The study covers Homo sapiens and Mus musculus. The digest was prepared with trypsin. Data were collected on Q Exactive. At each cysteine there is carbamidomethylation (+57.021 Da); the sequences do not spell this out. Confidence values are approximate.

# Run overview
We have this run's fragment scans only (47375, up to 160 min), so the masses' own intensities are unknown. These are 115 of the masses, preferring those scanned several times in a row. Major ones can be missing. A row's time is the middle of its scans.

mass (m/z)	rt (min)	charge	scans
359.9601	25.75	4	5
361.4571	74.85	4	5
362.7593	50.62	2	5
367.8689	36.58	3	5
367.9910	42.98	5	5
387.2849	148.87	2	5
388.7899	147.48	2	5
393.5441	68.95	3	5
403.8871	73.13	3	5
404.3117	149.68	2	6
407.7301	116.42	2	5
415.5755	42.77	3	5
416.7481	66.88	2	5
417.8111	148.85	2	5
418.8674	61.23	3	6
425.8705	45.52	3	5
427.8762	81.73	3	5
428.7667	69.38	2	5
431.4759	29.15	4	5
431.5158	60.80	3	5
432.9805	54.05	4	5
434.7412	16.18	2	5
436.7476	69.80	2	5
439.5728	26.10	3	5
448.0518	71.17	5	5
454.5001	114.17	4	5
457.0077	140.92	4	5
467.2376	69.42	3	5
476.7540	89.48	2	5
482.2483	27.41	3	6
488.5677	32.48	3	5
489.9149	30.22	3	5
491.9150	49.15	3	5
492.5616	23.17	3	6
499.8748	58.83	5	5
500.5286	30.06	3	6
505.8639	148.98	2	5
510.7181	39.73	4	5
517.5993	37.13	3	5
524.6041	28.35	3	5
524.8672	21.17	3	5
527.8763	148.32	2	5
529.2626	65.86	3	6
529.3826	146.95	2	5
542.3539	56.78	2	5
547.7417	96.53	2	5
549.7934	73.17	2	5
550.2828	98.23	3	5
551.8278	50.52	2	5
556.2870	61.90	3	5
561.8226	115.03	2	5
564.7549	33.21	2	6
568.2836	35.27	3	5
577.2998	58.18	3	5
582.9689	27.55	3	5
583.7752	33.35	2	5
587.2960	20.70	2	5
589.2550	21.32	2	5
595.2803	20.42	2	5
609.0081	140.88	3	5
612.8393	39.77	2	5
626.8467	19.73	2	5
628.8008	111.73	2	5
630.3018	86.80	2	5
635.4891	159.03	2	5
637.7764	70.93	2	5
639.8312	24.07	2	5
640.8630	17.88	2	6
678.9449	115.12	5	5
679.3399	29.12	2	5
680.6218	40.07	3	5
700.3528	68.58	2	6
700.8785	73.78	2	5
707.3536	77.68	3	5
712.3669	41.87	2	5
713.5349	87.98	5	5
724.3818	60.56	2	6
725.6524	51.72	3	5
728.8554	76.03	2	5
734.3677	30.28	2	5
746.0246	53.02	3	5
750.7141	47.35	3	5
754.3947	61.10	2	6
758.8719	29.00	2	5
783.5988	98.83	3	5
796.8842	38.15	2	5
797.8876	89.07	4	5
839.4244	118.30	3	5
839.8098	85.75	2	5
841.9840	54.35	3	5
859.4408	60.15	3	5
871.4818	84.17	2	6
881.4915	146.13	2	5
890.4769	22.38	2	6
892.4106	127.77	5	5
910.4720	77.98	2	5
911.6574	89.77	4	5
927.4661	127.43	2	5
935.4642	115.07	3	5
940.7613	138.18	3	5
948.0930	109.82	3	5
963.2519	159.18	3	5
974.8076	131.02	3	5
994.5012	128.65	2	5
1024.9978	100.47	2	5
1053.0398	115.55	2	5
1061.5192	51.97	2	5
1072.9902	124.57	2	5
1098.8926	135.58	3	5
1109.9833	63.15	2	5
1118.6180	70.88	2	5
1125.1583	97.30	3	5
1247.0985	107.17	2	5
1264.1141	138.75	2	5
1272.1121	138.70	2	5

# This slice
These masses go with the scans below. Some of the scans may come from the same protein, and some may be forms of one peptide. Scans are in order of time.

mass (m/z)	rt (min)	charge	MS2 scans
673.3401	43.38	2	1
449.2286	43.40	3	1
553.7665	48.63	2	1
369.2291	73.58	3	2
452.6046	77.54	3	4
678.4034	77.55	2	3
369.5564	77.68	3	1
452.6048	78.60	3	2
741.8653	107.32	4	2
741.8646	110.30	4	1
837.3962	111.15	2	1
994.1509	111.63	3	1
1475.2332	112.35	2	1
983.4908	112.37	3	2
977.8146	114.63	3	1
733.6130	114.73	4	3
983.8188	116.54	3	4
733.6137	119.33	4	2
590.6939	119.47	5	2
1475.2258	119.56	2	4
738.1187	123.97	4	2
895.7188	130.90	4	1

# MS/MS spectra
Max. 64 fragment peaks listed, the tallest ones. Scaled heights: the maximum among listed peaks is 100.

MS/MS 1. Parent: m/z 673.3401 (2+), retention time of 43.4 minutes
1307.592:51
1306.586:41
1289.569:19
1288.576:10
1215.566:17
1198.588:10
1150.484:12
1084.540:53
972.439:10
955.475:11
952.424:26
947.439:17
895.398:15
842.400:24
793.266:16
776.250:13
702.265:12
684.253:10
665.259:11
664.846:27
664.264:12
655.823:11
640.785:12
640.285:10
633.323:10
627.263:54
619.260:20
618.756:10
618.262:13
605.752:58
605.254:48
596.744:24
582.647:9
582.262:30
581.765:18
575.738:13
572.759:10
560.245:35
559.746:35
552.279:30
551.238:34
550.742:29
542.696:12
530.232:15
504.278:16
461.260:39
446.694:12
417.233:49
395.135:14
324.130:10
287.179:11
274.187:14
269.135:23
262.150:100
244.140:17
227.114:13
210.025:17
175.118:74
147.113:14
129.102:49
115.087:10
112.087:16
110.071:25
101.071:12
Fragment ions: y1 +R at 175.12 | y2 +S at 262.15 | y4 +LE at 504.28 | y5 +E at 633.32 | y8 +ENA at 947.44 | y9++ +R at 552.28 | b7 at 842.40 | b8 +L at 955.48 | b9 +E at 1084.54 | y2-H2O at 244.14 | y10-NH3 at 1215.57 | Imm-R-NH3 at 112.09
Top candidate: LERENAELESR
Reliability: 0.99
Next best: nothing close

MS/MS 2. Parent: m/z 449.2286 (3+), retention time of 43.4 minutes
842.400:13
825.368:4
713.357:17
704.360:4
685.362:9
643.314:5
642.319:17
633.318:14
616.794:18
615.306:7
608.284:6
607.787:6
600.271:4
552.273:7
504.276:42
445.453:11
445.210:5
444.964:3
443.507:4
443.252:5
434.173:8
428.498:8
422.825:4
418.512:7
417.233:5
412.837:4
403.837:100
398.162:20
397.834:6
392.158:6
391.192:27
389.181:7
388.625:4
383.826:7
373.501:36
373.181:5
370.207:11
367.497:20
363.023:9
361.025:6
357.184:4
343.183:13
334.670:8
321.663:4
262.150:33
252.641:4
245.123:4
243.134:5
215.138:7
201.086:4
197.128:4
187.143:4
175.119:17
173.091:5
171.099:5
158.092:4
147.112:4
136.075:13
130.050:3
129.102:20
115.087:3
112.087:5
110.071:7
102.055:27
Same neutral mass as scan 1, at another charge and at about the same time. Shared peaks include that scan's b7, y1, y2, y4, y5 and y9++.
Fragment ions: y1 +R at 175.12 | y2 +S at 262.15 | y3 +E at 391.19 | y4 +L at 504.28 | y4++ at 252.64 | y5 +E at 633.32 | y6 +A at 704.36 | y9++ +REN at 552.27 | y10++ +E at 616.79 | b2 +LE at 243.13 | b5 +REN at 642.32 | b5++ at 321.66 | b6 +A at 713.36 | b6++ at 357.18 | b7 +E at 842.40 | y1-NH3 at 158.09 | y2-NH3 at 245.12 | y3-H2O at 373.18 | y5-H2O at 615.31 | y10-H2O++ at 607.79 | y10-NH3++ at 608.28 | b7-NH3 at 825.37 | a2 at 215.14 | a6 at 685.36 | Imm-E at 102.06 | Imm-R-NH3 at 112.09
Top candidate: LERENAELESR
Reliability: 0.99
Next best: nothing close

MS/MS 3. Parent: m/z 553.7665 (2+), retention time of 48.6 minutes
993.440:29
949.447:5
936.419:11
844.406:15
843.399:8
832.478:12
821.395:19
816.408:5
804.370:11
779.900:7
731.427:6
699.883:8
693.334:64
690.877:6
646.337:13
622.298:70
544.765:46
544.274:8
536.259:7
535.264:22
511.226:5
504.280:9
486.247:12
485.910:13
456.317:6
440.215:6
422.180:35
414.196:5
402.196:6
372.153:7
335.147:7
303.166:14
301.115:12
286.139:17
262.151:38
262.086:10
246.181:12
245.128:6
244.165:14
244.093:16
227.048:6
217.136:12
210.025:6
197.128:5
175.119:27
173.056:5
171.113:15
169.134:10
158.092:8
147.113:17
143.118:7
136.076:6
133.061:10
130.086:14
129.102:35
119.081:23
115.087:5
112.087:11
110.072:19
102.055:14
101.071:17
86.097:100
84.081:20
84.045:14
Fragment ions: y1 +R at 175.12 | y2 +C at 335.15 | y3 +S at 422.18 | y4 +I at 535.26 | y5 +S at 622.30 | y6 +A at 693.33 | y7 +Q at 821.40 | y8 +D at 936.42 | y9 +G at 993.44 | b2 +LG at 171.11 | b3 +D at 286.14 | b4 +Q at 414.20 | y1-NH3 at 158.09 | y7-NH3 at 804.37 | y7-H2O++ at 402.20 | a2 at 143.12 | parent-H2O++ at 544.77 | internal GD at 173.06 | internal DQ at 244.09 | internal GDQ at 301.12 | internal GDQA at 372.15 | Imm-Q-NH3 at 84.05 | Imm-L/I at 86.10 | Imm-Q at 101.07 | Imm-R-NH3 at 112.09
Top candidate: LGDQASISCR
Reliability: 0.99
Next best: nothing close

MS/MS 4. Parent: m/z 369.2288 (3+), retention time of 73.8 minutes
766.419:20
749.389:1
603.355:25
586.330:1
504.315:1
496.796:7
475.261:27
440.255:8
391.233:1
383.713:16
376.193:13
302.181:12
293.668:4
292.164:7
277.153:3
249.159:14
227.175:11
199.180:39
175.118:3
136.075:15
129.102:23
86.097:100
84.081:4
Fragment ions: y1 +R at 175.12 | y3 +SN at 376.19 | y4 +V at 475.26 | y5 +K at 603.36 | y5++ at 302.18 | y6 +Y at 766.42 | y6++ at 383.71 | y7++ +I at 440.26 | y8++ +L at 496.80 | b2 +LL at 227.18 | y5-NH3 at 586.33 | y5-NH3++ at 293.67 | y6-NH3 at 749.39 | a2 at 199.18 | internal IY-CO at 249.16 | internal IY at 277.15 | internal YK at 292.16 | internal YKV at 391.23 | internal IYKV at 504.32 | Imm-K-NH3 at 84.08 | Imm-L/I at 86.10 | Imm-Y at 136.08
Top candidate: LLIYKVSNR
Reliability: 0.99
Next best: nothing close

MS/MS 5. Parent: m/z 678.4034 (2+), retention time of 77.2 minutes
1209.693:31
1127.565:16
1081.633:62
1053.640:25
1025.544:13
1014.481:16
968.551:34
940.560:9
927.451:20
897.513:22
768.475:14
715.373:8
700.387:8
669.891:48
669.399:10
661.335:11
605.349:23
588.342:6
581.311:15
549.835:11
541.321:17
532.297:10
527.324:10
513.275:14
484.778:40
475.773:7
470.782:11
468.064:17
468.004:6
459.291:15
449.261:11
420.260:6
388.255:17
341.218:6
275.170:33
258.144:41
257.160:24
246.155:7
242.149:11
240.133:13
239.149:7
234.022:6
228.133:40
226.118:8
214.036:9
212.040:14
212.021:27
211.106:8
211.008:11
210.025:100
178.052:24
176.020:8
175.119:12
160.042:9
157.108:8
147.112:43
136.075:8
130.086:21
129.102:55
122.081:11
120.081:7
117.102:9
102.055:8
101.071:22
Fragment ions: y1 +K at 147.11 | y2 +Q at 275.17 | y3 +I at 388.26 | y4 +A at 459.29 | b7 at 768.48 | b8 +E at 897.51 | b8++ at 449.26 | b9 +A at 968.55 | b9++ at 484.78 | b10 +I at 1081.63 | b10++ at 541.32 | b11 +Q at 1209.69 | b11++ at 605.35 | y1-H2O at 129.10 | y1-NH3 at 130.09 | y2-H2O at 257.16 | y2-NH3 at 258.14 | b9-H2O++ at 475.77 | a9 at 940.56 | a10 at 1053.64 | parent-H2O++ at 669.40 | parent-NH3++ at 669.89 | internal IQ at 242.15 | Imm-Q at 101.07 | Imm-E at 102.06
Top candidate: TKLRATPEAIQK
Reliability: 0.90
Next best: nothing close

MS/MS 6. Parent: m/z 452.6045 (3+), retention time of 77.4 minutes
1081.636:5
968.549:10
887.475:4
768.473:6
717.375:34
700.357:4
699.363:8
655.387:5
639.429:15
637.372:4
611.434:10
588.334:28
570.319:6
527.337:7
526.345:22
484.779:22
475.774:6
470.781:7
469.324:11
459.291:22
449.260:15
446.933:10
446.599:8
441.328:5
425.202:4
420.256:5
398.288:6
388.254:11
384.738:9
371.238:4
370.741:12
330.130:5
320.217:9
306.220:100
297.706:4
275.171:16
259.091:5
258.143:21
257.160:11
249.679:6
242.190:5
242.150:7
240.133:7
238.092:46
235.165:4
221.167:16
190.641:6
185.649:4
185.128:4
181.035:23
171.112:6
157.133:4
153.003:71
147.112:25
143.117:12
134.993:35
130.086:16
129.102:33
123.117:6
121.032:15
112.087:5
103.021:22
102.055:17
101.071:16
Same neutral mass as scan 5, at another charge and at about the same time. The peaks in common include scan 5's b8++, b9, b9++, b10, y1, y2, y3 and y4.
Fragment ions: y1 +K at 147.11 | y2 +Q at 275.17 | y3 +I at 388.25 | y4 +A at 459.29 | y5 +E at 588.33 | b7 at 768.47 | b7++ at 384.74 | b8++ +E at 449.26 | b9 +A at 968.55 | b9++ at 484.78 | b10 +I at 1081.64 | y1-H2O at 129.10 | y1-NH3 at 130.09 | y2-H2O at 257.16 | y2-NH3 at 258.14 | y5-H2O at 570.32 | b9-H2O++ at 475.77 | parent-H2O+++ at 446.60 | internal KLR at 398.29 | internal KLRA at 469.32 | Imm-Q at 101.07 | Imm-E at 102.06 | Imm-R-NH3 at 112.09 | parent-H2O+++ isotope at 446.93
Top candidate: TKLRATPEAIQK
Reliability: 0.90
Next best: nothing close

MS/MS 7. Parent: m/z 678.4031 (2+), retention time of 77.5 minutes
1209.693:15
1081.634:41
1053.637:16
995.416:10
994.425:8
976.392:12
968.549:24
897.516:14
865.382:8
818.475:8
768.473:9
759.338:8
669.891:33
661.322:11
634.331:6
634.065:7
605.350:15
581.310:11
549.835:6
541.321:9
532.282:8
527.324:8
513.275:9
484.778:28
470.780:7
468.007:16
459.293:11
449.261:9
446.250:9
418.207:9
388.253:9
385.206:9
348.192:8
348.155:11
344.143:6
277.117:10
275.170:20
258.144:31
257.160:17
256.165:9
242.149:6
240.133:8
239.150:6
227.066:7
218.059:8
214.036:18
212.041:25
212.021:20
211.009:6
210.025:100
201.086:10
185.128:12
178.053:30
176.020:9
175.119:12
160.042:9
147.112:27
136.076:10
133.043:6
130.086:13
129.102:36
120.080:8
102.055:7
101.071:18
Same neutral mass as scan 6, at another charge and at about the same time. The peaks in common include scan 6's b8++, b9, b9++, b10, y1, y2, y3 and y4.
Fragment ions: y1 +K at 147.11 | y2 +Q at 275.17 | y3 +I at 388.25 | y4 +A at 459.29 | b7 at 768.47 | b8 +E at 897.52 | b8++ at 449.26 | b9 +A at 968.55 | b9++ at 484.78 | b10 +I at 1081.63 | b10++ at 541.32 | b11 +Q at 1209.69 | b11++ at 605.35 | y1-H2O at 129.10 | y1-NH3 at 130.09 | y2-H2O at 257.16 | y2-NH3 at 258.14 | y7-NH3++ at 385.21 | a10 at 1053.64 | parent-NH3++ at 669.89 | Imm-Q at 101.07 | Imm-E at 102.06
Top candidate: TKLRATPEAIQK
Reliability: 0.90
Next best: nothing close

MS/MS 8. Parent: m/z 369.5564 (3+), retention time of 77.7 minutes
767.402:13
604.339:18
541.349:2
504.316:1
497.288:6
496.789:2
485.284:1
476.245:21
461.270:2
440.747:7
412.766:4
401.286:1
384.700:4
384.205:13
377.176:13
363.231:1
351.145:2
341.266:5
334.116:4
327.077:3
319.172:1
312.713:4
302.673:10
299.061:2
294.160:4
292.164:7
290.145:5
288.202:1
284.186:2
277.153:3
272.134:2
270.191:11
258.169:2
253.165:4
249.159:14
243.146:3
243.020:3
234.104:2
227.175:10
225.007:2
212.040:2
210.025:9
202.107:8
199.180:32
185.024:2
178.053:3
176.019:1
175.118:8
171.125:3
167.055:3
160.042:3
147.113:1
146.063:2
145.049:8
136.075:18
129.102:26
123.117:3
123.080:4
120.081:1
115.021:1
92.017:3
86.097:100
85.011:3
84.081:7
Relative to scan 4, this peptide measures about 0.98 Da heavier. Recurring here: that scan's b2 and y1. Moved by the same mass, divided by the ion's charge: that scan's y3 to 377.18, y4 to 476.25, y5 to 604.34, y5++ to 302.67, y6 to 767.40.
Fragment ions: y1 +R at 175.12 | y2 +N(deam) at 290.15 | y3 +S at 377.18 | y4 +V at 476.25 | y5 +K at 604.34 | y5++ at 302.67 | y6 +Y at 767.40 | y6++ at 384.21 | y7++ +I at 440.75 | y8++ +L at 497.29 | b2 +LL at 227.18 | y2-H2O at 272.13 | y5-NH3++ at 294.16 | a2 at 199.18 | internal IY-CO at 249.16 | internal IY at 277.15 | internal YK at 292.16 | internal IYKV at 504.32 | Imm-K-NH3 at 84.08 | Imm-L/I at 86.10 | Imm-Y at 136.08
Top candidate: LLIYKVSN(deam)R
Reliability: 0.99
Next best: nothing close

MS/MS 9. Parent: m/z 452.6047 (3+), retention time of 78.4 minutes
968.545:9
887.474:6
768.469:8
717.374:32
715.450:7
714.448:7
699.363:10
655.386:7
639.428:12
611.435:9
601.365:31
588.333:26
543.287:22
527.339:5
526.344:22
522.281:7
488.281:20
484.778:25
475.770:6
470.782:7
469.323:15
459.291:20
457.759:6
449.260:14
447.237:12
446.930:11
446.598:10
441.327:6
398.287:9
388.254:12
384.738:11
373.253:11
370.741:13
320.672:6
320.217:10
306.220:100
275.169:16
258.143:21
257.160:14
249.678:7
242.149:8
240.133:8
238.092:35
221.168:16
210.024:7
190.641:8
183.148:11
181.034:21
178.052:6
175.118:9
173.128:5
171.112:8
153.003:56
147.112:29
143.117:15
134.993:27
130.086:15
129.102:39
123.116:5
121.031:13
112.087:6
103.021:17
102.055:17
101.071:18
The same neutral mass as scan 5, in a different charge state. Shared peaks include scan 5's b7, b8++, b9, b9++, y1, y2, y3 and y4.
Fragment ions: y1 +K at 147.11 | y2 +Q at 275.17 | y3 +I at 388.25 | y4 +A at 459.29 | y5 +E at 588.33 | b7 at 768.47 | b7++ at 384.74 | b8++ +E at 449.26 | b9 +A at 968.55 | b9++ at 484.78 | y1-H2O at 129.10 | y1-NH3 at 130.09 | y2-H2O at 257.16 | y2-NH3 at 258.14 | b9-H2O++ at 475.77 | parent-H2O+++ at 446.60 | parent-NH3+++ at 446.93 | internal KLR at 398.29 | internal KLRA at 469.32 | Imm-Q at 101.07 | Imm-E at 102.06 | Imm-R-NH3 at 112.09
Top candidate: TKLRATPEAIQK
Reliability: 0.90
Next best: nothing close

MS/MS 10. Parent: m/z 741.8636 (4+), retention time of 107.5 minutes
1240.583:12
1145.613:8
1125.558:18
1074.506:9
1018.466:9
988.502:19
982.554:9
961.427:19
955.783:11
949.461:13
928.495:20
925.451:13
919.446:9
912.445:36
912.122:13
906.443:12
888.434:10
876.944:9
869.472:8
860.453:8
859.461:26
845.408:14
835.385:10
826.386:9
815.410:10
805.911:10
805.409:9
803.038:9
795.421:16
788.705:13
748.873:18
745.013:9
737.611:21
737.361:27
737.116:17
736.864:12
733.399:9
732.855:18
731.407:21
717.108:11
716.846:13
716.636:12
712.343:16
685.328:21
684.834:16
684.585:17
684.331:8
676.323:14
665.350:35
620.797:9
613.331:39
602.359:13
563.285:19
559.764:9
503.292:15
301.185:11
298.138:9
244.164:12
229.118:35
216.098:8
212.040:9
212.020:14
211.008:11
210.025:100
Fragment ions: y2 +PK at 244.16 | y6 at 613.33 | y8 +QK at 869.47 | y9 +L at 982.55 | y10 +Y at 1145.61 | y13++ +LEW(ox) at 795.42 | y14++ +Y at 876.94 | b8 at 826.39 | y11-H2O++ at 665.35 | parent-H2O++++ at 737.36 | parent-NH3++++ at 737.61
Top candidate: SSQSIVHSNGNTYLEW(ox)YLQKPGQSPK
Reliability: 0.35
Next best: nothing close

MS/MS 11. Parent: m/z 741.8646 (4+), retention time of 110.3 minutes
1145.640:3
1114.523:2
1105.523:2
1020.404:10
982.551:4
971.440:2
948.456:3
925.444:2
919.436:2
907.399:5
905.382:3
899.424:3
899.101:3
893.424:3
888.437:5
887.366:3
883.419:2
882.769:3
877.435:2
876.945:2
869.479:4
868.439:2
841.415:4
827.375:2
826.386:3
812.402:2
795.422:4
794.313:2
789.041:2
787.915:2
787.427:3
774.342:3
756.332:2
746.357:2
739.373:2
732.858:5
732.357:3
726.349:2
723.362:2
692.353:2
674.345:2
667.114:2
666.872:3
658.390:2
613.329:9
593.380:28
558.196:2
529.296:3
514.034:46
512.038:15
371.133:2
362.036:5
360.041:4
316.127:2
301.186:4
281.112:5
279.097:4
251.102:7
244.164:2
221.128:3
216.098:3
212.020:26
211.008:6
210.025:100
Fragment ions: y2 +PK at 244.16 | y6 at 613.33 | y8 +QK at 869.48 | y9 +L at 982.55 | y10 +Y at 1145.64 | y11++ +W(ox) at 674.35 | y13++ +LE at 795.42 | y14++ +Y at 876.95 | b7 at 739.37 | b8 +S at 826.39 | y4-H2O++ at 221.13 | y14-NH3++ at 868.44
Top candidate: SSQSIVHSNGNTYLEW(ox)YLQKPGQSPK
Reliability: 0.40
Next best: nothing close

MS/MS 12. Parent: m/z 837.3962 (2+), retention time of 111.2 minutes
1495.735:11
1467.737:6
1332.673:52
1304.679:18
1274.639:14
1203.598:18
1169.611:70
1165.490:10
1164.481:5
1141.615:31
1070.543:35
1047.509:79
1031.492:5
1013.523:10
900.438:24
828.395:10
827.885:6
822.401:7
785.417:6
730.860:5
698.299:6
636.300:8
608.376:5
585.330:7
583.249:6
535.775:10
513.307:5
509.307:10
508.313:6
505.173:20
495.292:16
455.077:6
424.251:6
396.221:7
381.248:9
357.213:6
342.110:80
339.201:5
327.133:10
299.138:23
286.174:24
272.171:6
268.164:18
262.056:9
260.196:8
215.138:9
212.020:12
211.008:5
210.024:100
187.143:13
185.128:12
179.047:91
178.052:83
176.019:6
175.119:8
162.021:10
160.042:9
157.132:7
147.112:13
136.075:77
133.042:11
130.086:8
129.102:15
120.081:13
Fragment ions: y1 +C at 179.05 | y2 +Y at 342.11 | y3 +Y at 505.17 | b5 at 585.33 | b7 +AE at 785.42 | b8 +D at 900.44 | b9 +L at 1013.52 | b10 +G at 1070.54 | b10++ at 535.78 | b11 +V at 1169.61 | b12 +Y at 1332.67 | b13 +Y at 1495.74 | a11 at 1141.62 | a12 at 1304.68 | a13 at 1467.74 | internal YY-CO at 299.14 | internal YY at 327.13 | Imm-C(cam) at 133.04 | Imm-Y at 136.08
Top candidate: ISRVEAEDLGVYYC
Reliability: 0.99
Next best: nothing close

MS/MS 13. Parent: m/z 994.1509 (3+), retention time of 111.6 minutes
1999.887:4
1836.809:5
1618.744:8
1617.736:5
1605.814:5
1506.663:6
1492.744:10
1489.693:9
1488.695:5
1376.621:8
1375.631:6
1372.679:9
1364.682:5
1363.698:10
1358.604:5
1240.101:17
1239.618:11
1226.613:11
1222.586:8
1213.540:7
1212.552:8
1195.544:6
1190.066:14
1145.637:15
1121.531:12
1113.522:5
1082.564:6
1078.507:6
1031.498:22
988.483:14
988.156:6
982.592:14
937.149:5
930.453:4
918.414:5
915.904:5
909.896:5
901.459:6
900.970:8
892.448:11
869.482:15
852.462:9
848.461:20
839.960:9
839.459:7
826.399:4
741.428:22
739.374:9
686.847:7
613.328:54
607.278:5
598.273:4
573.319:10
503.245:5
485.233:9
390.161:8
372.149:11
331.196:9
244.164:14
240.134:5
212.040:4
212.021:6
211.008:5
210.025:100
Fragment ions: y2 +PK at 244.16 | y3 +S at 331.20 | y6 +PGQ at 613.33 | y7 +K at 741.43 | y8 +Q at 869.48 | y10 +YL at 1145.64 | y10++ at 573.32 | y11 +W(diox) at 1363.70 | y12 +E at 1492.74 | y13 +L at 1605.81 | y19++ at 1121.53 | y20++ +H at 1190.07 | y21++ +V at 1239.62 | b4 at 390.16 | b5 +I at 503.25 | b7 +VH at 739.37 | b8 +S at 826.40 | b12 at 1212.55 | b13 +Y at 1375.63 | b14 +L at 1488.70 | b15 +E at 1617.74 | b16++ +W(diox) at 918.41 | y8-NH3 at 852.46 | b4-H2O at 372.15 | b5-H2O at 485.23 | b12-NH3 at 1195.54 | b12-NH3++ at 598.27 | b13-NH3 at 1358.60 | b16-NH3++ at 909.90 | parent-H2O+++ at 988.16 | parent-NH3+++ at 988.48 | b15 isotope at 1618.74
Top candidate: SSQSIVHSNGNTYLEW(diox)YLQKPGQSPK
Reliability: 0.90
Next best: nothing close

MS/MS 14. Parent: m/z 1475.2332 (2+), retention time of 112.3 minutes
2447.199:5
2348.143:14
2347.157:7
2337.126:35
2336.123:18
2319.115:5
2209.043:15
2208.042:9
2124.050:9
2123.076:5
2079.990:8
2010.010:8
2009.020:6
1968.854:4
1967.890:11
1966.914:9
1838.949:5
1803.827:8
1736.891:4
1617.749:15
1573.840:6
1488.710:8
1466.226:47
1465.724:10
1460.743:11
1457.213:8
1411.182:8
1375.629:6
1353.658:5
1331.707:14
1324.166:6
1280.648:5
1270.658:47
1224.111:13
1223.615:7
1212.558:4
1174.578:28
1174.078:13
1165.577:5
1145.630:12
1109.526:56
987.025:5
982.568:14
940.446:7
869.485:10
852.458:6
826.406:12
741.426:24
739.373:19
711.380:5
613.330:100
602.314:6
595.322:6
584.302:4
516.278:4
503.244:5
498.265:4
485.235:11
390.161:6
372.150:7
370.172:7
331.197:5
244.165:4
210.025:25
Fragment ions: y2 +PK at 244.17 | y3 +S at 331.20 | y5 +GQ at 516.28 | y6 +P at 613.33 | y7 +K at 741.43 | y8 +Q at 869.49 | y9 +L at 982.57 | y10 +Y at 1145.63 | y11 +W at 1331.71 | y12 +E at 1460.74 | y13 +L at 1573.84 | y14 +Y at 1736.89 | y17 +GNT at 2009.02 | y18 +N at 2123.08 | y20 +HS at 2347.16 | y20++ at 1174.08 | y21++ +V at 1223.62 | b4 at 390.16 | b5 +I at 503.24 | b6 +V at 602.31 | b7 +H at 739.37 | b8 +S at 826.41 | b9 +N at 940.45 | b12 +GNT at 1212.56 | b13 +Y at 1375.63 | b14 +L at 1488.71 | b15 +E at 1617.75 | b16 +W at 1803.83 | b17 +Y at 1966.91 | b18 +L at 2079.99 | b19 +Q at 2208.04 | b20 +K at 2336.12 | y5-H2O at 498.27 | y6-H2O at 595.32 | y8-NH3 at 852.46 | y20-NH3++ at 1165.58 | b4-H2O at 372.15 | b5-H2O at 485.24 | b6-H2O at 584.30 | b20-NH3 at 2319.12 | a7 at 711.38 | parent-H2O++ at 1465.72 | parent-NH3++ at 1466.23 | internal PGQS at 370.17 | y20++ isotope at 1174.58 | y21++ isotope at 1224.11 | y17 isotope at 2010.01 | b19 isotope at 2209.04 | b20 isotope at 2337.13 | y20 isotope at 2348.14
Top candidate: SSQSIVHSNGNTYLEWYLQKPGQSPK at M+1
Reliability: 0.99
Next best: nothing close

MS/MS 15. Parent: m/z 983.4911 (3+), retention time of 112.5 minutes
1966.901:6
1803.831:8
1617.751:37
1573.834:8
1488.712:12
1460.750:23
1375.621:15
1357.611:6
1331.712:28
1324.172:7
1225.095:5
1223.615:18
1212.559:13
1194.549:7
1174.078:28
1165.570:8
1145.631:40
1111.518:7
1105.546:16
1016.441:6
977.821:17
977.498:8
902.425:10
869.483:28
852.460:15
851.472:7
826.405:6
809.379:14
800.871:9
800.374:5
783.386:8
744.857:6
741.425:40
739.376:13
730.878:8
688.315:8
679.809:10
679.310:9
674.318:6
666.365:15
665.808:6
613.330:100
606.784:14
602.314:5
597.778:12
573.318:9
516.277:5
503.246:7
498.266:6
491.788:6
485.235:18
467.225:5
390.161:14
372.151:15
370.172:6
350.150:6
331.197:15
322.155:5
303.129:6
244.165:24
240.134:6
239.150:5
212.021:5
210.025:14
Against scan 13, this peptide measures about 31.98 Da lighter. Recurring here: that scan's b15, y2, y3, y6, y7, y8, y10 and y10++. Moved by the same mass, divided by the ion's charge: that scan's b16++ to 902.43, y11 to 1331.71, y12 to 1460.75, y13 to 1573.83, y19++ to 1105.55.
Fragment ions: y2 +PK at 244.17 | y3 +S at 331.20 | y5 +GQ at 516.28 | y6 +P at 613.33 | y7 +K at 741.43 | y8 +Q at 869.48 | y9++ +L at 491.79 | y10 +Y at 1145.63 | y10++ at 573.32 | y11 +W at 1331.71 | y11++ at 666.37 | y12 +E at 1460.75 | y12++ at 730.88 | y13 +L at 1573.83 | y19++ at 1105.55 | y20++ +H at 1174.08 | y21++ +V at 1223.62 | b3 +SSQ at 303.13 | b4 +S at 390.16 | b5 +I at 503.25 | b6 +V at 602.31 | b7 +H at 739.38 | b8 +S at 826.41 | b11 +NGN at 1111.52 | b12 +T at 1212.56 | b12++ at 606.78 | b13 +Y at 1375.62 | b13++ at 688.32 | b14 +L at 1488.71 | b14++ at 744.86 | b15 +E at 1617.75 | b15++ at 809.38 | b16 +W at 1803.83 | b16++ at 902.43 | b17 +Y at 1966.90 | y5-H2O at 498.27 | y8-H2O at 851.47 | y8-NH3 at 852.46 | y20-NH3++ at 1165.57 | b4-H2O at 372.15 | b5-H2O at 485.24 | b12-H2O at 1194.55 | b12-H2O++ at 597.78 | b13-H2O at 1357.61 | b13-H2O++ at 679.31 | b13-NH3++ at 679.81 | b15-H2O++ at 800.37 | b15-NH3++ at 800.87 | parent-NH3+++ at 977.82 | internal WY-CO at 322.16 | internal WY at 350.15 | internal PGQS at 370.17 | internal PGQSP at 467.23
Top candidate: SSQSIVHSNGNTYLEWYLQKPGQSPK
Reliability: 0.99
Next best: nothing close

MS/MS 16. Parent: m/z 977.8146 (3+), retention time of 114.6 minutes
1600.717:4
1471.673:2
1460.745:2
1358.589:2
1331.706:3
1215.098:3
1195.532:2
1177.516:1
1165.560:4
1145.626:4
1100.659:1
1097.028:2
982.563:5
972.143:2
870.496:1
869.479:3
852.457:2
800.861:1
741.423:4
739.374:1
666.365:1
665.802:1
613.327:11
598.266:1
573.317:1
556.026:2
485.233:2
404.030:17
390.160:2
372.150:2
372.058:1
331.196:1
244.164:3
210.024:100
Fragment ions: y2 +PK at 244.16 | y3 +S at 331.20 | y6 +PGQ at 613.33 | y7 +K at 741.42 | y8 +Q at 869.48 | y9 +L at 982.56 | y10 +Y at 1145.63 | y10++ at 573.32 | y11 +W at 1331.71 | y12 +E at 1460.75 | y19++ at 1097.03 | y20++ +H at 1165.56 | y21++ +V at 1215.10 | b4 at 390.16 | b7 +IVH at 739.37 | b12 at 1195.53 | b12++ at 598.27 | b13 +Y at 1358.59 | b14 +L at 1471.67 | b15 +E at 1600.72 | b15++ at 800.86 | y8-NH3 at 852.46 | b4-H2O at 372.15 | b5-H2O at 485.23 | b12-H2O at 1177.52
Top candidate: SSQSIVHSN(-nh3)GNTYLEWYLQKPGQSPK
Reliability: 0.35
Next best: SSQSIVHSNGN(-nh3)TYLEWYLQKPGQSPK 0.35
The site of the modification is ambiguous.

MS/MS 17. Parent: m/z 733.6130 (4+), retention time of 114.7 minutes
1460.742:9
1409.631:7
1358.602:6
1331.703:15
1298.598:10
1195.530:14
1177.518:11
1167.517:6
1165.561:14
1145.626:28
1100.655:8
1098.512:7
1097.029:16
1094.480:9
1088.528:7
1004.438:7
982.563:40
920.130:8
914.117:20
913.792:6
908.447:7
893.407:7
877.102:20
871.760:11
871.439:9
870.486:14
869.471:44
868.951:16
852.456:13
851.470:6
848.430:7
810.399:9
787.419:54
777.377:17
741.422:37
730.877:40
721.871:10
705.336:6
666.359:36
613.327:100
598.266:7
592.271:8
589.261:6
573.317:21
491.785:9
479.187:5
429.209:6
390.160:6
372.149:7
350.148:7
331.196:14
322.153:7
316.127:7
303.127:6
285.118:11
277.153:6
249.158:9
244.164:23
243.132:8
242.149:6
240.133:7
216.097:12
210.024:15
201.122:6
Fragment ions: y2 +PK at 244.16 | y3 +S at 331.20 | y6 +PGQ at 613.33 | y7 +K at 741.42 | y9 +LQ at 982.56 | y9++ at 491.79 | y10 +Y at 1145.63 | y10++ at 573.32 | y11 +W at 1331.70 | y11++ at 666.36 | y12 +E at 1460.74 | y12++ at 730.88 | y13++ +L at 787.42 | y14++ +Y at 868.95 | y19++ at 1097.03 | y20++ +H at 1165.56 | y20+++ at 777.38 | y21+++ +V at 810.40 | y23+++ +SI at 877.10 | b3 +SSQ at 303.13 | b4 +S at 390.16 | b11 at 1094.48 | b12 +T at 1195.53 | b12++ at 598.27 | b13 +Y at 1358.60 | y8-H2O at 851.47 | y8-NH3 at 852.46 | y12-H2O++ at 721.87 | b3-H2O at 285.12 | b4-H2O at 372.15 | b12-H2O at 1177.52 | b12-H2O++ at 589.26 | internal SI at 201.12 | internal SQ at 216.10 | internal LQ at 242.15 | internal LE at 243.13 | internal YL-CO at 249.16 | internal YL at 277.15 | internal EW at 316.13 | internal WY-CO at 322.15 | internal WY at 350.15 | internal LEW at 429.21 | internal EWY at 479.19 | internal YLEW at 592.27
Top candidate: SSQSIVHSN(-nh3)GNTYLEWYLQKPGQSPK
Reliability: 0.35
Next best: SSQSIVHSNGN(-nh3)TYLEWYLQKPGQSPK 0.35
The site of the modification is ambiguous.

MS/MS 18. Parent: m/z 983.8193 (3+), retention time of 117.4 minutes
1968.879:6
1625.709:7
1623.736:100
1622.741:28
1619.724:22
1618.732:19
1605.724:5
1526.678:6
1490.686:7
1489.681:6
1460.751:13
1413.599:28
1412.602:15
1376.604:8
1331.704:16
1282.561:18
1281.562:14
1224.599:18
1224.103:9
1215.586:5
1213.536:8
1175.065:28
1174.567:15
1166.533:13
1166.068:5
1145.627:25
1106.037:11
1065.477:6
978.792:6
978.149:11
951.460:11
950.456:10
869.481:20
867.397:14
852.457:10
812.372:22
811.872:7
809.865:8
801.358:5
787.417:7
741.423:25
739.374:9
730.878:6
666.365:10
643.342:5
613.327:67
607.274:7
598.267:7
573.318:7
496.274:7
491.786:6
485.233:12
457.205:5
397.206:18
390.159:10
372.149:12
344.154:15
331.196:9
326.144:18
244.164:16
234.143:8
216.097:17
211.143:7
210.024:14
Compared with scan 15, this peptide measures about 0.98 Da heavier. The peaks in common include that scan's y8, y9++, y10, y10++, y11, y11++, y12 and y12++. Moved by the same mass, divided by the ion's charge: scan 15's b12 to 1213.54, b12++ to 607.27, b13 to 1376.60, b14 to 1489.68, b15 to 1618.73.
Fragment ions: y2 +PK at 244.16 | y3 +S at 331.20 | y6 +PGQ at 613.33 | y7 +K at 741.42 | y8 +Q at 869.48 | y9++ +L at 491.79 | y10 +Y at 1145.63 | y10++ at 573.32 | y11 +W at 1331.70 | y11++ at 666.37 | y12 +E at 1460.75 | y12++ at 730.88 | y13++ +L at 787.42 | y19++ at 1106.04 | y20++ +H at 1174.57 | y21++ +V at 1224.10 | b4 at 390.16 | b7 +IVH at 739.37 | b12 at 1213.54 | b12++ at 607.27 | b13 +Y at 1376.60 | b14 +L at 1489.68 | b15 +E at 1618.73 | b15++ at 809.87 | y8-NH3 at 852.46 | y21-NH3++ at 1215.59 | b4-H2O at 372.15 | b5-H2O at 485.23 | b12-H2O++ at 598.27 | b15-NH3++ at 801.36 | parent-NH3+++ at 978.15 | internal SQ at 216.10 | y20++ isotope at 1175.07 | y21++ isotope at 1224.60 | b14 isotope at 1490.69 | b15 isotope at 1619.72
Top candidate: SSQSIVHSN(deam)GNTYLEWYLQKPGQSPK
Reliability: 0.85
Next best: SSQSIVHSNGN(deam)TYLEWYLQKPGQSPK 0.15
The site of the modification is ambiguous.

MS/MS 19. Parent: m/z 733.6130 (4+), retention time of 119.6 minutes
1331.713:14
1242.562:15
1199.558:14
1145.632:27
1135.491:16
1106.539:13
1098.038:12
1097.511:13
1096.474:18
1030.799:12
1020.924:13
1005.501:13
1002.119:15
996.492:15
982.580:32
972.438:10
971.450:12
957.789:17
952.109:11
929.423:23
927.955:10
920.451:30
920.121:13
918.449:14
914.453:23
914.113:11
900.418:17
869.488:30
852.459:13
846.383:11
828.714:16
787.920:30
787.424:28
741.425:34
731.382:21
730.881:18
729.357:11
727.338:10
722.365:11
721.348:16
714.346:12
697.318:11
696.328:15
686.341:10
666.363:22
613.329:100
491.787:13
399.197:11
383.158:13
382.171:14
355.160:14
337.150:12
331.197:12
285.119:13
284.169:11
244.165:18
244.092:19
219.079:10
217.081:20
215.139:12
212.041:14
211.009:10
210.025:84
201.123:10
Fragment ions: y2 +PK at 244.17 | y3 +S at 331.20 | y6 +PGQ at 613.33 | y7 +K at 741.43 | y8 +Q at 869.49 | y9 +L at 982.58 | y9++ at 491.79 | y10 +Y at 1145.63 | y11 +W at 1331.71 | y11++ at 666.36 | y12++ +E at 730.88 | y13++ +L at 787.42 | y17++ at 996.49 | y8-NH3 at 852.46 | y12-NH3++ at 722.37 | b3-H2O at 285.12 | b14-H2O++ at 727.34 | parent-NH3++++ at 729.36 | y12++ isotope at 731.38 | y13++ isotope at 787.92
Top candidate: SSQSIVHSNGN(-nh3)TYLEWYLQKPGQSPK
Reliability: 0.30
Next best: SSQSIVHSN(-nh3)GNTYLEWYLQKPGQSPK 0.05
The site of the modification is ambiguous.

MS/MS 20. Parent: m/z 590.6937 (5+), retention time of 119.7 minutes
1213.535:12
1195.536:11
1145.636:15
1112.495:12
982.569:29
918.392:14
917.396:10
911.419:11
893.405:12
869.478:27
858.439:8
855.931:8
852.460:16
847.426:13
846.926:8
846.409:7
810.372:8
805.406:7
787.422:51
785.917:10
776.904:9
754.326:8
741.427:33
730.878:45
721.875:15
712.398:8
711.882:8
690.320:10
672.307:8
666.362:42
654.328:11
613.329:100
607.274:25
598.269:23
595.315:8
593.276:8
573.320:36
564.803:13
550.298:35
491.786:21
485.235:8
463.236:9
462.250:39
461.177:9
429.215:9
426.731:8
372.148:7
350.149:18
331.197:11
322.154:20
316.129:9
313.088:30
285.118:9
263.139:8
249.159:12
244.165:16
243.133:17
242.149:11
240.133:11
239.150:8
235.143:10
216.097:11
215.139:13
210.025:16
The same neutral mass as scan 18, in a different charge state, but 2 min later. Shared peaks include scan 18's y7, y8, y9++, y10, y10++, y11++, y12++ and y13++.
Fragment ions: y2 +PK at 244.17 | y3 +S at 331.20 | y6 +PGQ at 613.33 | y7 +K at 741.43 | y8 +Q at 869.48 | y9 +L at 982.57 | y9++ at 491.79 | y10 +Y at 1145.64 | y10++ at 573.32 | y11++ +W at 666.36 | y12++ +E at 730.88 | y13++ +L at 787.42 | b11 at 1112.50 | b12 +T at 1213.54 | b12++ at 607.27 | y6-H2O at 595.32 | y8-NH3 at 852.46 | y8-NH3++ at 426.73 | y10-NH3++ at 564.80 | y12-H2O++ at 721.88 | b3-H2O at 285.12 | b4-H2O at 372.15 | b5-H2O at 485.24 | b12-H2O at 1195.54 | b12-H2O++ at 598.27 | internal LE-CO at 215.14 | internal SQ at 216.10 | internal LQ at 242.15 | internal LE at 243.13 | internal EW at 316.13 | internal WY-CO at 322.15 | internal WY at 350.15 | internal LEW at 429.22 | internal WYL at 463.24
Top candidate: SSQSIVHSN(deam)GNTYLEWYLQKPGQSPK
Reliability: 0.70
Next best: SSQSIVHSNGN(deam)TYLEWYLQKPGQSPK 0.10
The site of the modification is ambiguous.

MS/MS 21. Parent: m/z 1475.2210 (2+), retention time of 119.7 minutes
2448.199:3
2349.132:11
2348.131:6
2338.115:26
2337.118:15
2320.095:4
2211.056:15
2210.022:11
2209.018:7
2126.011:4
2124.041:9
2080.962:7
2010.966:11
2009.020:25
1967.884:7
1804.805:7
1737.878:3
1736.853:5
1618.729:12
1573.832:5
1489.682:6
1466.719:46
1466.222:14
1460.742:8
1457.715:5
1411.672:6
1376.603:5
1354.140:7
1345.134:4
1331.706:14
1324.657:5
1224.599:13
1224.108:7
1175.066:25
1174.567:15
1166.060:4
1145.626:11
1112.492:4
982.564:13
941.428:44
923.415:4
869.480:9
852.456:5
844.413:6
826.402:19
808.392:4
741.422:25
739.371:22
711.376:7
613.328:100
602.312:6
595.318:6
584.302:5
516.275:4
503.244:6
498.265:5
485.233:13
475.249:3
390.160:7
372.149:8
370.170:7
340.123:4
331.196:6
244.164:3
The same neutral mass as scan 18, at another charge, but 2 min later. Recurring here: scan 18's y6, y7, y8, y10, y11, y12, y20++ and y21++.
Fragment ions: y2 +PK at 244.16 | y3 +S at 331.20 | y5 +GQ at 516.28 | y6 +P at 613.33 | y7 +K at 741.42 | y8 +Q at 869.48 | y9 +L at 982.56 | y10 +Y at 1145.63 | y11 +W at 1331.71 | y12 +E at 1460.74 | y13 +L at 1573.83 | y17 at 2009.02 | y18 +N(deam) at 2124.04 | y19 +S at 2211.06 | y20 +H at 2348.13 | y20++ at 1174.57 | y21++ +V at 1224.11 | b4 at 390.16 | b5 +I at 503.24 | b6 +V at 602.31 | b7 +H at 739.37 | b8 +S at 826.40 | b9 +N(deam) at 941.43 | b11 +GN at 1112.49 | b13 +TY at 1376.60 | b14 +L at 1489.68 | b15 +E at 1618.73 | b16 +W at 1804.81 | b17 +Y at 1967.88 | b18 +L at 2080.96 | b19 +Q at 2209.02 | b20 +K at 2337.12 | y5-H2O at 498.27 | y6-H2O at 595.32 | y8-NH3 at 852.46 | y20-NH3++ at 1166.06 | b4-H2O at 372.15 | b5-H2O at 485.23 | b6-H2O at 584.30 | b8-H2O at 808.39 | b9-H2O at 923.42 | b20-NH3 at 2320.10 | b24-NH3++ at 1345.13 | a5 at 475.25 | a7 at 711.38 | parent-H2O++ at 1466.22 | internal HSN(deam) at 340.12 | internal PGQS at 370.17 | y20++ isotope at 1175.07 | parent-H2O++ isotope at 1466.72 | b19 isotope at 2210.02 | b20 isotope at 2338.12 | y20 isotope at 2349.13
Top candidate: SSQSIVHSN(deam)GNTYLEWYLQKPGQSPK
Reliability: 0.99
Next best: nothing close

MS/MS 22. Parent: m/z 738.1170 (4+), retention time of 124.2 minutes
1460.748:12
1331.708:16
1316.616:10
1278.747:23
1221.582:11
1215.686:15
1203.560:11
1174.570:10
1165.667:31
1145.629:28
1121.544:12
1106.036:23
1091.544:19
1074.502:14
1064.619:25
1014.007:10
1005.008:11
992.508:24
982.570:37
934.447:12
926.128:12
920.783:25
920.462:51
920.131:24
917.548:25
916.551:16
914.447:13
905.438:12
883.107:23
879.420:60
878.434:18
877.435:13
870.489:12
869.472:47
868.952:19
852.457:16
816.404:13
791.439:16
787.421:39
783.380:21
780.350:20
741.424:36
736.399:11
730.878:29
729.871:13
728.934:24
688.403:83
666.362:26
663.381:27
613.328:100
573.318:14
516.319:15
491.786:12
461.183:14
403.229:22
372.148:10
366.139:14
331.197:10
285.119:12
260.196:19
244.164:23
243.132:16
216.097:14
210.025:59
The same neutral mass as scan 18, at another charge, but 7 min later. Recurring here: that scan's y10++, y11, y11++, y12, y12++, y13++, y19++ and y20++.
Fragment ions: y2 +PK at 244.16 | y3 +S at 331.20 | y6 +PGQ at 613.33 | y7 +K at 741.42 | y9 +LQ at 982.57 | y9++ at 491.79 | y10 +Y at 1145.63 | y10++ at 573.32 | y11 +W at 1331.71 | y11++ at 666.36 | y12 +E at 1460.75 | y12++ at 730.88 | y13++ +L at 787.42 | y14++ +Y at 868.95 | y17++ +GNT at 1005.01 | y19++ +SN(deam) at 1106.04 | y20++ +H at 1174.57 | y20+++ at 783.38 | y21+++ +V at 816.40 | y23+++ +SI at 883.11 | y8-NH3 at 852.46 | b3-H2O at 285.12 | b4-H2O at 372.15 | internal SQ at 216.10 | internal LE at 243.13
Top candidate: SSQSIVHSN(deam)GNTYLEWYLQKPGQSPK
Reliability: 0.95
Next best: nothing close

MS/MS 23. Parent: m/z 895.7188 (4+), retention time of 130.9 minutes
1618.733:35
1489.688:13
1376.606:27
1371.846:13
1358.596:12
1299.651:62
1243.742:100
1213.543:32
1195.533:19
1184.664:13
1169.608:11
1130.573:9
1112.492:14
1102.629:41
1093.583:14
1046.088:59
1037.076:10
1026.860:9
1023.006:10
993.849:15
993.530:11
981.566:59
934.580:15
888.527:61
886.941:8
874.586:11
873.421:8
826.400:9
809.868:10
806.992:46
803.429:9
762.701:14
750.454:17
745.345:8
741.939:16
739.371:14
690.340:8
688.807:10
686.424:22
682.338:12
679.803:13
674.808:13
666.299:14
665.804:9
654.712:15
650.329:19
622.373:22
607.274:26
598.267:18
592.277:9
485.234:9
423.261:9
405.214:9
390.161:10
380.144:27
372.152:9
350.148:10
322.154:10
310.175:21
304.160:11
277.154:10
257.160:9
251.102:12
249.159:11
Relative to scan 22, the neutral mass is about 630.41 Da heavier. Shifted by that mass, divided by the ion's charge: that scan's y2 to 874.59 (y7 here), y6 to 1243.74 (y11 here), y7 to 1371.85 (y12 here), y9++ to 806.99 (y14++ here), y10++ to 888.53 (y15++ here).
Fragment ions: y2 +YK at 310.18 | y3 +I at 423.26 | y7 at 874.59 | y11 at 1243.74 | y11++ at 622.37 | y12 +K at 1371.85 | y12++ at 686.42 | y13++ +Q at 750.45 | y14++ +L at 806.99 | y15++ +Y at 888.53 | y16++ +W at 981.57 | y16+++ at 654.71 | y17++ +E at 1046.09 | y18++ +L at 1102.63 | y25+++ at 993.53 | b4 at 390.16 | b7 +IVH at 739.37 | b8 +S at 826.40 | b11 +N(deam)GN at 1112.49 | b12 +T at 1213.54 | b12++ at 607.27 | b13 +Y at 1376.61 | b13++ at 688.81 | b14 +L at 1489.69 | b14++ at 745.35 | b15 +E at 1618.73 | b15++ at 809.87 | y13-NH3++ at 741.94 | y17-H2O++ at 1037.08 | b4-H2O at 372.15 | b5-H2O at 485.23 | b12-H2O at 1195.53 | b12-H2O++ at 598.27 | b13-H2O at 1358.60 | b13-H2O++ at 679.80 | internal YL-CO at 249.16 | internal QK at 257.16 | internal YL at 277.15 | internal WY-CO at 322.15 | internal WY at 350.15 | internal YLQ at 405.21 | internal YLEW at 592.28
Top candidate: SSQSIVHSN(deam)GNTYLEWYLQKPGQSPKLLIYK
Reliability: 0.80
Next best: SSQSIVHSNGN(deam)TYLEWYLQKPGQSPKLLIYK 0.15
The site of the modification is ambiguous.

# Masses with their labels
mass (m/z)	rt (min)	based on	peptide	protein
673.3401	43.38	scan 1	LERENAELESR	-
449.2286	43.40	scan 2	LERENAELESR	-
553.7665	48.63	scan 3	LGDQASISCR	IgE L chain kappa (A0A0D5ZY64)
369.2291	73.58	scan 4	LLIYKVSNR	IgE L chain kappa (A0A0D5ZY64) (or a close relative)
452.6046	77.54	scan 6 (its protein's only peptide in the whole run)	TKLRATPEAIQK	Rbm41 (rests on one peptide)
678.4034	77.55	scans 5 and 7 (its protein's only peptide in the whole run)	TKLRATPEAIQK	Rbm41 (rests on one peptide)
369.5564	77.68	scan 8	LLIYKVSN(deam)R	IgE L chain kappa (A0A0D5ZY64) (or a close relative)
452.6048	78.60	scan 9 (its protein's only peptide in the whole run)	TKLRATPEAIQK	Rbm41 (rests on one peptide)
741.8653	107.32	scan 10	SSQSIVHSNGNTYLEW(ox)YLQKPGQSPK (only a guess)	IgE L chain kappa (A0A0D5ZY64), if the peptide is right
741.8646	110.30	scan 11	SSQSIVHSNGNTYLEW(ox)YLQKPGQSPK (only a guess)	IgE L chain kappa (A0A0D5ZY64), if the peptide is right
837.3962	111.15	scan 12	ISRVEAEDLGVYYC	IgE L chain kappa (A0A0D5ZY64)
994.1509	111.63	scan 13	SSQSIVHSNGNTYLEW(diox)YLQKPGQSPK	IgE L chain kappa (A0A0D5ZY64)
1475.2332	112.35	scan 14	SSQSIVHSNGNTYLEWYLQKPGQSPK at M+1	IgE L chain kappa (A0A0D5ZY64)
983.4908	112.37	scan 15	SSQSIVHSNGNTYLEWYLQKPGQSPK	IgE L chain kappa (A0A0D5ZY64)
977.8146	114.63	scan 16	SSQSIVHSN(-nh3)GNTYLEWYLQKPGQSPK (only a guess)	IgE L chain kappa (A0A0D5ZY64), if the peptide is right
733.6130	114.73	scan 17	SSQSIVHSN(-nh3)GNTYLEWYLQKPGQSPK (only a guess)	IgE L chain kappa (A0A0D5ZY64), if the peptide is right
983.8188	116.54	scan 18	SSQSIVHSN(deam)GNTYLEWYLQKPGQSPK (site uncertain)	IgE L chain kappa (A0A0D5ZY64)
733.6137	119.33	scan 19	SSQSIVHSNGN(-nh3)TYLEWYLQKPGQSPK (only a guess)	IgE L chain kappa (A0A0D5ZY64), if the peptide is right
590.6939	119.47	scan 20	SSQSIVHSN(deam)GNTYLEWYLQKPGQSPK (site uncertain)	IgE L chain kappa (A0A0D5ZY64)
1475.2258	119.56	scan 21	SSQSIVHSN(deam)GNTYLEWYLQKPGQSPK	IgE L chain kappa (A0A0D5ZY64)
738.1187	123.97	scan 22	SSQSIVHSN(deam)GNTYLEWYLQKPGQSPK	IgE L chain kappa (A0A0D5ZY64)
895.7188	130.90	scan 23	SSQSIVHSN(deam)GNTYLEWYLQKPGQSPKLLIYK (site uncertain)	IgE L chain kappa (A0A0D5ZY64)

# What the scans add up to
- Scans 3, 4, 8, 12, 13, 14, 15, 18, 20, 21, 22 and 23: 5 peptides of IgE L chain kappa (A0A0D5ZY64, Mus musculus). These scans cover residues 34-78 and 99-112 of its 238 residues. 1 of the peptides could also come from a close relative. Scans 10, 11, 16, 17 and 19 may belong here too.